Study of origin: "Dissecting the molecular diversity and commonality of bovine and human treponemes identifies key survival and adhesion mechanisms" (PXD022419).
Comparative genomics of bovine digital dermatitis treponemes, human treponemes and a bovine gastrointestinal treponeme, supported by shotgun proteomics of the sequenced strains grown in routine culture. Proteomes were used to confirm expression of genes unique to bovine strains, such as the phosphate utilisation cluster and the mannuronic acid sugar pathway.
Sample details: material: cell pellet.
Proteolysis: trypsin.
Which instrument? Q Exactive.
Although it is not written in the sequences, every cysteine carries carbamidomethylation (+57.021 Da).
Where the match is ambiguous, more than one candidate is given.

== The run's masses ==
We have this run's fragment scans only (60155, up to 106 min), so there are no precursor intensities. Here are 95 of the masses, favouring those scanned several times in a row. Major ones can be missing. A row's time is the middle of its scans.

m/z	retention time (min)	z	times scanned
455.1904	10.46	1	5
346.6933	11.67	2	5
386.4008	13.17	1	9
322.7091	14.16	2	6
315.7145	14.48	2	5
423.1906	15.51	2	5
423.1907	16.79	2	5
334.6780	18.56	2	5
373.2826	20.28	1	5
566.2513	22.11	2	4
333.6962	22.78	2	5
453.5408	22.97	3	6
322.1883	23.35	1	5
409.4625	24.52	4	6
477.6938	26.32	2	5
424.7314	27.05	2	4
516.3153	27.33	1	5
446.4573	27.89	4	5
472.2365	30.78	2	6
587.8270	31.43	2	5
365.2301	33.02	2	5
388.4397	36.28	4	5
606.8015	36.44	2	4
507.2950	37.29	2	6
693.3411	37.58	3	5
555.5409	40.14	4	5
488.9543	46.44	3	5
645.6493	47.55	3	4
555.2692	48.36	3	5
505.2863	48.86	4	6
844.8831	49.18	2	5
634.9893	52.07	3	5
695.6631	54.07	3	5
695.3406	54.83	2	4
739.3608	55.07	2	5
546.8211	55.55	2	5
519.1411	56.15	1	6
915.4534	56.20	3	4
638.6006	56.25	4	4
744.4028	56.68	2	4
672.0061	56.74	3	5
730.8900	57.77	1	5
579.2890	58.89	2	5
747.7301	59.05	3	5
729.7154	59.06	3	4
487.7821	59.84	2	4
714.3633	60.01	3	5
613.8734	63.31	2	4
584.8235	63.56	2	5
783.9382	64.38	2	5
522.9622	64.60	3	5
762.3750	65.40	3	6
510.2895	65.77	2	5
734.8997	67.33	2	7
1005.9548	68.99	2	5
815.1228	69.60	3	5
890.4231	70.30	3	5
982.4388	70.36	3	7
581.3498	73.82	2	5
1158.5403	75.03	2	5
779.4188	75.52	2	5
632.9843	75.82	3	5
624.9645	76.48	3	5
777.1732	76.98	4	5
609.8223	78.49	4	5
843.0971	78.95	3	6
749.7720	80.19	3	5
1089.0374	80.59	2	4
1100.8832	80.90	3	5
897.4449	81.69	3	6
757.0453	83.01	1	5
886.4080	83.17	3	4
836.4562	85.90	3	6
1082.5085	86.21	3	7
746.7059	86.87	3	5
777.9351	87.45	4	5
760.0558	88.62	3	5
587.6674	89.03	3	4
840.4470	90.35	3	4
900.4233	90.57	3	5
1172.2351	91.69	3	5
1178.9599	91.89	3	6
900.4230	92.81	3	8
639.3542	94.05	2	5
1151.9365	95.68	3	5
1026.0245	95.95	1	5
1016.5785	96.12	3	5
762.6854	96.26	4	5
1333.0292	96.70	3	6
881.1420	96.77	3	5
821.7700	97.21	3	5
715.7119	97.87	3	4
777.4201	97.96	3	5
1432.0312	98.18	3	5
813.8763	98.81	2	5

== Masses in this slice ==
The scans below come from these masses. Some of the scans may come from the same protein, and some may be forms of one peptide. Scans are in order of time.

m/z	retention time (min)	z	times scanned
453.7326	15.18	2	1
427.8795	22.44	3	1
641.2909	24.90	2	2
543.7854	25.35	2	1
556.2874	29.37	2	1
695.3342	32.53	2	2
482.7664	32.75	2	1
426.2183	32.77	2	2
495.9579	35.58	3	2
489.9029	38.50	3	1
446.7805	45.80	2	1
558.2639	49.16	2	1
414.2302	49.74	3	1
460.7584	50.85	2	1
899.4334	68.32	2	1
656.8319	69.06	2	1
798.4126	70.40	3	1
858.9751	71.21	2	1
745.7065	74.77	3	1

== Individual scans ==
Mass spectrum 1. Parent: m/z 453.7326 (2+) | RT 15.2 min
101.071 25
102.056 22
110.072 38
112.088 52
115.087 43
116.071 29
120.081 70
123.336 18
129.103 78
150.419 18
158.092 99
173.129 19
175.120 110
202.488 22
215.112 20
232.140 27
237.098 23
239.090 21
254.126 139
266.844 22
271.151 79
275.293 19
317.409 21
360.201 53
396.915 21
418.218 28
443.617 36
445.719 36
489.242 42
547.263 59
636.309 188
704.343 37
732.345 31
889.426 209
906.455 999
Sequence: NRFEQGR
Confidence: confident, 99%
Source protein: DNA 3'-5' helicase (FUT82_04030, A0AAE6IS36, Treponema phagedenis)
What each peak is:
  175.120 y1
  232.140 y2
  360.201 y3
  489.242 y4
  636.309 y5
  271.151 b2
  418.218 b3
  547.263 b4
  732.345 b6
  158.092 y1-NH3
  215.112 y2-NH3
  254.126 b2-NH3
  906.455 precursor
  101.071 Imm-Q
  102.056 Imm-E
  112.088 Imm-R-NH3
  120.081 Imm-F

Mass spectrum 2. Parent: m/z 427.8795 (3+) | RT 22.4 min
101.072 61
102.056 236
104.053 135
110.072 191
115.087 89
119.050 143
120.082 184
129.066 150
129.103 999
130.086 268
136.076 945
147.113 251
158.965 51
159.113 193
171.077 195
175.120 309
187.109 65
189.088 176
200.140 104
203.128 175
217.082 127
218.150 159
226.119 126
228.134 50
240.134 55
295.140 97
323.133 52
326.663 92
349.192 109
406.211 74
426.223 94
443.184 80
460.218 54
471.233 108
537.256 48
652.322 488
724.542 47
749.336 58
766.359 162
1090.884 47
Sequence: TDSVINPENHR
Confidence: confident, 99%
Source protein: DNA 3'-5' helicase (FUT82_04030, A0AAE6IS36, Treponema phagedenis)
What each peak is:
  175.120 y1
  426.223 y3
  652.322 y5
  326.663 y5^2
  766.359 y6
  217.082 b2
  537.256 y4-H2O
  749.336 y6-NH3
  189.088 a2
  102.056 Imm-E
  110.072 Imm-H

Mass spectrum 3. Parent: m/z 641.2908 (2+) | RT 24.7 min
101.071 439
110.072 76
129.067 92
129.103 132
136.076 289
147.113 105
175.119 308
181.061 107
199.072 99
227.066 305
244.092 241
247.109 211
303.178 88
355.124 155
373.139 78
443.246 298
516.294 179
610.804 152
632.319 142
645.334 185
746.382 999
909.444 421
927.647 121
Sequence: EDQYTENVQR
Confidence: confident, 99%
Source protein: DNA 3'-5' helicase (FUT82_04030, A0AAE6IS36, Treponema phagedenis)
What each peak is:
  175.119 y1
  303.178 y2
  516.294 y4
  645.334 y5
  746.382 y6
  909.444 y7
  373.139 b3
  227.066 b2-H2O
  355.124 b3-H2O
  244.092 int(DQ)
  101.071 Imm-Q
  136.076 Imm-Y

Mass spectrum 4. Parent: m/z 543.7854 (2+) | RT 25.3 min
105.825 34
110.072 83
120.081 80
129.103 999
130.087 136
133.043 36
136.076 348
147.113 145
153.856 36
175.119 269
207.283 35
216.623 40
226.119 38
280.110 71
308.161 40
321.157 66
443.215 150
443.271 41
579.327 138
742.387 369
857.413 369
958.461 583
Sequence: KTDYAAVYR
Confidence: confident, 99%
Source protein: DNA 3'-5' helicase (FUT82_04030, A0AAE6IS36, Treponema phagedenis)
What each peak is:
  175.119 y1
  579.327 y5
  742.387 y6
  857.413 y7
  958.461 y8
  321.157 y2-NH3
  136.076 Imm-Y

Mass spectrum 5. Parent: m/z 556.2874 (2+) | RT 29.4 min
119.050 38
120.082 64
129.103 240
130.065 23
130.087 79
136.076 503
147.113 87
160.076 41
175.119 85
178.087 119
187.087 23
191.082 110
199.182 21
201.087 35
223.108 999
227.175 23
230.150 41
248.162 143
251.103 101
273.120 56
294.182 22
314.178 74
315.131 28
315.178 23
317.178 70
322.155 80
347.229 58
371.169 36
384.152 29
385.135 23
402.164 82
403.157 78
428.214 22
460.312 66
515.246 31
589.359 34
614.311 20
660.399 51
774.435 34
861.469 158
Sequence: SYSNAELVTK
Confidence: confident, 99%
Source protein: DNA 3'-5' helicase (FUT82_04030, A0AAE6IS36, Treponema phagedenis)
What each peak is:
  147.113 y1
  248.162 y2
  347.229 y3
  460.312 y4
  589.359 y5
  660.399 y6
  774.435 y7
  861.469 y8
  251.103 b2
  129.103 y1-H2O
  130.087 y1-NH3
  230.150 y2-H2O
  223.108 a2
  201.087 int(AE)
  273.120 int(SNA)
  315.131 int(NAE)
  402.164 int(SNAE)
  428.214 int(NAEL)
  136.076 Imm-Y

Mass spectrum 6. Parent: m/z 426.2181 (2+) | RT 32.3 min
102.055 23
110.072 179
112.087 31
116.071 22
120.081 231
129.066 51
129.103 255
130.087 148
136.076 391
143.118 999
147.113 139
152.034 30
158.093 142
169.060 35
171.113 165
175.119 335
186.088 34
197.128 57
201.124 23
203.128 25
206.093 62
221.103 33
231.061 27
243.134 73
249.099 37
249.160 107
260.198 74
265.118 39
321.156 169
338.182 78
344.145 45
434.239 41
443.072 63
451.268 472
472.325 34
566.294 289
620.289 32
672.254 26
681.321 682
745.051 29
Sequence: AVDDLYR
Confidence: confident, 99%
Source protein: a variant or close relative of DNA 3'-5' helicase (FUT82_04030, A0AAE6IS36, Treponema phagedenis)
What each peak is:
  175.119 y1
  338.182 y2
  451.268 y3
  566.294 y4
  681.321 y5
  171.113 b2
  158.093 y1-NH3
  321.156 y2-NH3
  434.239 y3-NH3
  143.118 a2
  231.061 int(DD)
  344.145 int(DDL)
  112.087 Imm-R-NH3
  136.076 Imm-Y

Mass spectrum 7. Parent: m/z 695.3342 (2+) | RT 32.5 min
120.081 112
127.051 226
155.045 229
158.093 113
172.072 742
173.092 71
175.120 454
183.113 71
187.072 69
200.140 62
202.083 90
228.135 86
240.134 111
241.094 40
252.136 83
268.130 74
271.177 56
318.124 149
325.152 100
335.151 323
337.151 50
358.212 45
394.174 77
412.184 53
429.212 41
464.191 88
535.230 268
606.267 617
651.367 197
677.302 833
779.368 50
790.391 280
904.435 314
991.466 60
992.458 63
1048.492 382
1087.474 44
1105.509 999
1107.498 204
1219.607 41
Sequence: GNLGGSNLAAAECR
Confidence: confident, 99%
Source protein: DNA 3'-5' helicase (FUT82_04030, A0AAE6IS36, Treponema phagedenis)
What each peak is:
  175.120 y1
  335.151 y2
  464.191 y3
  535.230 y4
  606.267 y5
  677.302 y6
  790.391 y7
  904.435 y8
  991.466 y9
  1048.492 y10
  1105.509 y11
  172.072 b2
  158.093 y1-NH3
  318.124 y2-NH3
  155.045 b2-NH3
  268.130 b3-NH3
  325.152 b4-NH3
  200.140 int(NL-CO)
  202.083 int(SN)
  228.135 int(NL)

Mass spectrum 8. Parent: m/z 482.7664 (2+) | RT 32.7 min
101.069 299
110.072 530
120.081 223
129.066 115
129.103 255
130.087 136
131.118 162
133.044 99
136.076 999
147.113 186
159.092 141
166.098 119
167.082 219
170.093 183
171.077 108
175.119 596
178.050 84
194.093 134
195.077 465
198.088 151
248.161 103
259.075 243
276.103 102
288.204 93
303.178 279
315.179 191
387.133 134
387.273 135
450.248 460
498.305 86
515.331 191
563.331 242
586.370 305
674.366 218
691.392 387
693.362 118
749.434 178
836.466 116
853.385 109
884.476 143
Sequence: QSYAQVLR
Confidence: confident, 99%
Source protein: DNA 3'-5' helicase (FUT82_04030, A0AAE6IS36, Treponema phagedenis)
What each peak is:
  175.119 y1
  288.204 y2
  387.273 y3
  515.331 y4
  586.370 y5
  749.434 y6
  836.466 y7
  498.305 y4-NH3
  198.088 b2-H2O
  101.069 a1
  136.076 Imm-Y
Probable co-eluting peptide: QM[Oxidation]QLFGAR (2+), giving b2 276.103, y3 303.178, y4 450.248, y5 563.331, y6 691.392

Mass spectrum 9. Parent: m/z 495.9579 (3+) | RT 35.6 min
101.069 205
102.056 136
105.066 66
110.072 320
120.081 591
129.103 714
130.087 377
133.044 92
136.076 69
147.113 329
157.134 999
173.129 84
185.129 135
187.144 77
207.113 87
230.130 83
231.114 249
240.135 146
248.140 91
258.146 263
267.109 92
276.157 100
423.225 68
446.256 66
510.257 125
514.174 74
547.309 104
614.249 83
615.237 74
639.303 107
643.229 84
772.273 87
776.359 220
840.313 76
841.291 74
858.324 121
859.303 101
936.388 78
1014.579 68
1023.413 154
Sequence: LTEKPVTAVTGLEK
Confidence: fairly confident, 90%
Source protein: DNA 3'-5' helicase (FUT82_04030, A0AAE6IS36, Treponema phagedenis)
What each peak is:
  147.113 y1
  276.157 y2
  446.256 y4
  547.309 y5
  1014.579 y10
  129.103 y1-H2O
  130.087 y1-NH3
  258.146 y2-H2O
  187.144 a2
  102.056 Imm-E
Probable co-eluting peptide: AIQFSCHESFEK (3+), giving b2 185.129, y3 423.225, y4 510.257, y5 639.303, y6 776.359, y7 936.388, y8 1023.413

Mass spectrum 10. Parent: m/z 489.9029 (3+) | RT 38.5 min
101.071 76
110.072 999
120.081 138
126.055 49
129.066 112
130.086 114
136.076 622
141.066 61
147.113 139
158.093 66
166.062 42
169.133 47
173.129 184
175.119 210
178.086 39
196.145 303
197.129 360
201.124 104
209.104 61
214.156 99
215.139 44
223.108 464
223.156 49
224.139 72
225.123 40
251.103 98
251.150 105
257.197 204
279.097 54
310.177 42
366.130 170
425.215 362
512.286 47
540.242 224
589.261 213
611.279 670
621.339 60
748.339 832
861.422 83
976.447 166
Sequence: QLSYDLHADSYR
Confidence: confident, 99%
Source protein: DNA 3'-5' helicase (FUT82_04030, A0AAE6IS36, Treponema phagedenis)
What each peak is:
  175.119 y1
  425.215 y3
  540.242 y4
  611.279 y5
  748.339 y6
  861.422 y7
  976.447 y8
  158.093 y1-NH3
  224.139 b2-H2O
  225.123 b2-NH3
  589.261 b5-H2O
  101.071 a1
  214.156 a2
  173.129 int(LS-CO)
  201.124 int(LS)
  209.104 int(HA)
  223.108 int(SY-CO)
  223.156 int(LH-CO)
  251.103 int(SY)
  251.150 int(LH)
  279.097 int(YD)
  366.130 int(SYD)
  110.072 Imm-H
  136.076 Imm-Y

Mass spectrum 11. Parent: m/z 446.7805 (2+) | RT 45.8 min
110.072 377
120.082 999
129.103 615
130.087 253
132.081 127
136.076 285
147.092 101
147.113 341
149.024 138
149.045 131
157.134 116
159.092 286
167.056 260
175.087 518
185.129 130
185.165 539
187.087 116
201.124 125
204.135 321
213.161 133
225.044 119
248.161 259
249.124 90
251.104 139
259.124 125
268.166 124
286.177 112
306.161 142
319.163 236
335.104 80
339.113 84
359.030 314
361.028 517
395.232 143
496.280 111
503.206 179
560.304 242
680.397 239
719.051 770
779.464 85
Sequence: IVALTFTK
Confidence: confident, 99%
Source protein: DNA 3'-5' helicase (FUT82_04030, A0AAE6IS36, Treponema phagedenis)
What each peak is:
  147.113 y1
  248.161 y2
  395.232 y3
  496.280 y4
  680.397 y6
  779.464 y7
  213.161 b2
  129.103 y1-H2O
  130.087 y1-NH3
  185.165 a2
  268.166 int(ALT-H2O)
  286.177 int(ALT)
  120.082 Imm-F

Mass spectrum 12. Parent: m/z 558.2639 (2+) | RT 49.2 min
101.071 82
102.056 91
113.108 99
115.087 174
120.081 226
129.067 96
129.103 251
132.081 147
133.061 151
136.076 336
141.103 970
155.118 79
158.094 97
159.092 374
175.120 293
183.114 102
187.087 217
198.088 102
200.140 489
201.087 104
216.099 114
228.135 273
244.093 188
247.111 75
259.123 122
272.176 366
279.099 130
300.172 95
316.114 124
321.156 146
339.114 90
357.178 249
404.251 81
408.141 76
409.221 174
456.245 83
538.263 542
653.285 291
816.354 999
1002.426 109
Sequence: LWYDEAYR
Confidence: confident, 99%
Source protein: DNA 3'-5' helicase (FUT82_04030, A0AAE6IS36, Treponema phagedenis)
What each peak is:
  175.120 y1
  409.221 y3
  538.263 y4
  653.285 y5
  816.354 y6
  1002.426 y7
  300.172 b2
  158.094 y1-NH3
  321.156 y2-NH3
  272.176 a2
  201.087 int(EA)
  279.099 int(YD)
  316.114 int(DEA)
  408.141 int(YDE)
  102.056 Imm-E
  136.076 Imm-Y
  159.092 Imm-W

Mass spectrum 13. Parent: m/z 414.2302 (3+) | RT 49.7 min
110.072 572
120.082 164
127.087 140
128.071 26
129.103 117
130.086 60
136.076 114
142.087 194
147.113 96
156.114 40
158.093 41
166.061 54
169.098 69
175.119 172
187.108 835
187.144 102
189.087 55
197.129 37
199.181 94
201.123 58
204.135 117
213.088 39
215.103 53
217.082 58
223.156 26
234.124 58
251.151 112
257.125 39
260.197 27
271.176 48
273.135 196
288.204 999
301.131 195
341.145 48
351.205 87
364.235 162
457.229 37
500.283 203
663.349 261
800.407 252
Sequence: DVLLHYPDIR
Confidence: confident, 99%
Source protein: DNA 3'-5' helicase (FUT82_04030, A0AAE6IS36, Treponema phagedenis)
What each peak is:
  175.119 y1
  288.204 y2
  500.283 y4
  663.349 y5
  800.407 y6
  215.103 b2
  158.093 y1-NH3
  271.176 y2-NH3
  187.108 a2
  213.088 int(PD)
  223.156 int(LH-CO)
  251.151 int(LH)
  273.135 int(HY-CO)
  301.131 int(HY)
  364.235 int(LLH)
  110.072 Imm-H
  136.076 Imm-Y

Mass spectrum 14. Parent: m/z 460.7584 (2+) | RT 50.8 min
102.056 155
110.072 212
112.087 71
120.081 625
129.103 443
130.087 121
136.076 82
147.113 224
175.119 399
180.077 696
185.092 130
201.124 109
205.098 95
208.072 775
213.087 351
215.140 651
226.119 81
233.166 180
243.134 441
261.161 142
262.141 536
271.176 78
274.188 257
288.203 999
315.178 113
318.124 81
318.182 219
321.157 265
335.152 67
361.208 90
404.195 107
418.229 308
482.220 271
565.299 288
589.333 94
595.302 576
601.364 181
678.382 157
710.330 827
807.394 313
Sequence: IELFGVDK
Confidence: confident, 99%
Source protein: DNA 3'-5' helicase (FUT82_04030, A0AAE6IS36, Treponema phagedenis)
What each peak is:
  147.113 y1
  262.141 y2
  361.208 y3
  418.229 y4
  565.299 y5
  678.382 y6
  243.134 b2
  129.103 y1-H2O
  130.087 y1-NH3
  215.140 a2
  318.182 int(LFG)
  102.056 Imm-E
  120.081 Imm-F

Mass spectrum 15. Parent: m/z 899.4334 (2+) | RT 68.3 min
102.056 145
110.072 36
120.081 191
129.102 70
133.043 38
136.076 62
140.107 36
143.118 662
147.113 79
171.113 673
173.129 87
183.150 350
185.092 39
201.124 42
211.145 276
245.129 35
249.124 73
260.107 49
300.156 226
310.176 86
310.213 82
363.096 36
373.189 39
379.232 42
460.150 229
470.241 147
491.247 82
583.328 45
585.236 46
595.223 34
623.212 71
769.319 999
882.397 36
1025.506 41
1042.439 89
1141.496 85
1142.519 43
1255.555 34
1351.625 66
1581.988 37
Sequence: GLEFPIVCIPSCDYK
Confidence: confident, 99%
Source protein: DNA 3'-5' helicase (FUT82_04030, A0AAE6IS36, Treponema phagedenis)
What each peak is:
  147.113 y1
  310.176 y2
  585.236 y4
  769.319 y6
  882.397 y7
  1042.439 y8
  1141.496 y9
  1351.625 y11
  171.113 b2
  300.156 b3
  129.102 y1-H2O
  143.118 a2
  183.150 int(PI-CO)
  185.092 int(PS)
  211.145 int(PI)
  245.129 int(FP)
  260.107 int(VC)
  310.213 int(PIV)
  363.096 int(SCD)
  373.189 int(IVC)
  460.150 int(PSCD)
  470.241 int(PIVC)
  583.328 int(PIVCI)
  623.212 int(PSCDY)
  102.056 Imm-E
  120.081 Imm-F
  133.043 Imm-C(cam)
  136.076 Imm-Y

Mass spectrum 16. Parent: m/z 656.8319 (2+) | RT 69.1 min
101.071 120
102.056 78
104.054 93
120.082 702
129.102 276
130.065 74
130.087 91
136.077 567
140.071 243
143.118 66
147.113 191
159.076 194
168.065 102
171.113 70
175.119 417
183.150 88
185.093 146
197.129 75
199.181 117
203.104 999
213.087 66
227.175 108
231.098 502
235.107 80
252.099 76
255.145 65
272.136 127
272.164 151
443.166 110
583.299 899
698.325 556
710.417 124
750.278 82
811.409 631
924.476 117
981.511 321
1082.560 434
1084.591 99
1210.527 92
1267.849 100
Sequence: TETGLLDFFNR
Confidence: confident, 99%
Source protein: DNA 3'-5' helicase (FUT82_04030, A0AAE6IS36, Treponema phagedenis)
What each peak is:
  175.119 y1
  583.299 y4
  698.325 y5
  811.409 y6
  981.511 y8
  1082.560 y9
  231.098 b2
  272.136 y2-NH3
  213.087 b2-H2O
  203.104 a2
  143.118 int(GL-CO)
  159.076 int(TG)
  171.113 int(GL)
  199.181 int(LL-CO)
  227.175 int(LL)
  102.056 Imm-E
  120.082 Imm-F

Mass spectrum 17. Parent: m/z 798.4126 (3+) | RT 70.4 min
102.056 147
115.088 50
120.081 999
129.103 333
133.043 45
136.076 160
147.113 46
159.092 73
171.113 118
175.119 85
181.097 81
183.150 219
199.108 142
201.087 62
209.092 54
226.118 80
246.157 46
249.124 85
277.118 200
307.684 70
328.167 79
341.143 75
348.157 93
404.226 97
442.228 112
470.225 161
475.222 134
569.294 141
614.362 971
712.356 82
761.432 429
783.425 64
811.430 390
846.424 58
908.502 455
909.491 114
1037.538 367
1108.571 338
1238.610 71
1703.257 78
Sequence: NKPDSGIVPTFEAEFFPIGTAR
Confidence: fairly confident, 90%
Source protein: DNA 3'-5' helicase (FUT82_04030, A0AAE6IS36, Treponema phagedenis)
What each peak is:
  175.119 y1
  246.157 y2
  404.226 y4
  614.362 y6
  307.684 y6^2
  761.432 y7
  908.502 y8
  1037.538 y9
  1108.571 y10
  712.356 b7
  811.430 b8
  226.118 b2-NH3
  171.113 int(GI)
  181.097 int(PT-H2O)
  199.108 int(PT)
  201.087 int(EA)
  249.124 int(TF)
  277.118 int(FE)
  348.157 int(FEA)
  470.225 int(PDSGI)
  475.222 int(PTFE)
  569.294 int(PDSGIV)
  102.056 Imm-E
  120.081 Imm-F

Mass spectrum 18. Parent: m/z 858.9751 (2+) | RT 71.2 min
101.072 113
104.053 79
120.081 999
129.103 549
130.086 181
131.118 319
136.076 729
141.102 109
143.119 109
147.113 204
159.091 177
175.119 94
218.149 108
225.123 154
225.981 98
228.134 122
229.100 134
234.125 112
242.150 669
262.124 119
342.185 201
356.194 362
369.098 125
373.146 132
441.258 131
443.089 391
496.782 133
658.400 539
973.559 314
Sequence: IQNFQLSDLPMLVAK
Confidence: fairly confident, 85%
Source protein: DNA-protecting protein DprA (dprA, A0A0B7GVX4, Treponema phagedenis)
What each peak is:
  147.113 y1
  218.149 y2
  658.400 y6
  242.150 b2
  356.194 b3
  129.103 y1-H2O
  130.086 y1-NH3
  225.123 b2-NH3
  229.100 int(PM)
  342.185 int(LPM)
  101.072 Imm-Q
  104.053 Imm-M
  120.081 Imm-F

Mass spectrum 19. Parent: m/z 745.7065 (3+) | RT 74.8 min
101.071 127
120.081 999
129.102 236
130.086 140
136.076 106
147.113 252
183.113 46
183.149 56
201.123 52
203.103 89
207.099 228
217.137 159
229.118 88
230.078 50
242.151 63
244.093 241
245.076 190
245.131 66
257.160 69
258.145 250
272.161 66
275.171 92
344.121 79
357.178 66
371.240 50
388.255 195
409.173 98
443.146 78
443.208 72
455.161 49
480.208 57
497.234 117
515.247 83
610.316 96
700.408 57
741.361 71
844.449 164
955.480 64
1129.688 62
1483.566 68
Sequence: QDISAIMIDEFQDNNILQK
Confidence: fairly confident, 90%
Source protein: DNA 3'-5' helicase (FUT82_04030, A0AAE6IS36, Treponema phagedenis)
What each peak is:
  147.113 y1
  275.171 y2
  388.255 y3
  844.449 y7
  244.093 b2
  357.178 b3
  515.247 b5
  129.102 y1-H2O
  130.086 y1-NH3
  257.160 y2-H2O
  258.145 y2-NH3
  955.480 y8-NH3
  497.234 b5-H2O
  610.316 b6-H2O
  741.361 b7-H2O
  101.071 a1
  183.113 int(IS-H2O)
  201.123 int(IS)
  217.137 int(IM-CO)
  229.118 int(DI)
  230.078 int(DN)
  242.151 int(LQ)
  245.076 int(DE)
  245.131 int(IM)
  272.161 int(ISA)
  344.121 int(DNN)
  120.081 Imm-F

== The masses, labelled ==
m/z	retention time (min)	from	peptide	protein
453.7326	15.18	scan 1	NRFEQGR	DNA 3'-5' helicase (A0AAE6IS36)
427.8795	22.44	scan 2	TDSVINPENHR	DNA 3'-5' helicase (A0AAE6IS36)
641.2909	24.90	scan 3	EDQYTENVQR	DNA 3'-5' helicase (A0AAE6IS36)
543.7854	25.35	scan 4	KTDYAAVYR	DNA 3'-5' helicase (A0AAE6IS36)
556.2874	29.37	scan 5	SYSNAELVTK	DNA 3'-5' helicase (A0AAE6IS36)
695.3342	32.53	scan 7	GNLGGSNLAAAECR	DNA 3'-5' helicase (A0AAE6IS36)
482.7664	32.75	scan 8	QSYAQVLR	DNA 3'-5' helicase (A0AAE6IS36)
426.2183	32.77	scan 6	AVDDLYR	a variant or close relative of DNA 3'-5' helicase (A0AAE6IS36)
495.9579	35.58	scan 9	LTEKPVTAVTGLEK	DNA 3'-5' helicase (A0AAE6IS36)
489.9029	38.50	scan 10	QLSYDLHADSYR	DNA 3'-5' helicase (A0AAE6IS36)
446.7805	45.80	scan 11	IVALTFTK	DNA 3'-5' helicase (A0AAE6IS36)
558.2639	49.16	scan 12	LWYDEAYR	DNA 3'-5' helicase (A0AAE6IS36)
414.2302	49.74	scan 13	DVLLHYPDIR	DNA 3'-5' helicase (A0AAE6IS36)
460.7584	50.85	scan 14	IELFGVDK	DNA 3'-5' helicase (A0AAE6IS36)
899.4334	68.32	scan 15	GLEFPIVCIPSCDYK	DNA 3'-5' helicase (A0AAE6IS36)
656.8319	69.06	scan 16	TETGLLDFFNR	DNA 3'-5' helicase (A0AAE6IS36)
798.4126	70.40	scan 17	NKPDSGIVPTFEAEFFPIGTAR	DNA 3'-5' helicase (A0AAE6IS36)
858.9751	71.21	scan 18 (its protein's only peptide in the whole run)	IQNFQLSDLPMLVAK	dprA (rests on one peptide)
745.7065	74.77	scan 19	QDISAIMIDEFQDNNILQK	DNA 3'-5' helicase (A0AAE6IS36)

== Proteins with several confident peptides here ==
- Scans 1, 2, 3, 4, 5, 6, 7, 8, 9, 10, 11, 12, 13, 14, 15, 16, 17 and 19: 18 peptides of DNA 3'-5' helicase (FUT82_04030, A0AAE6IS36, Treponema phagedenis) or of its close relatives.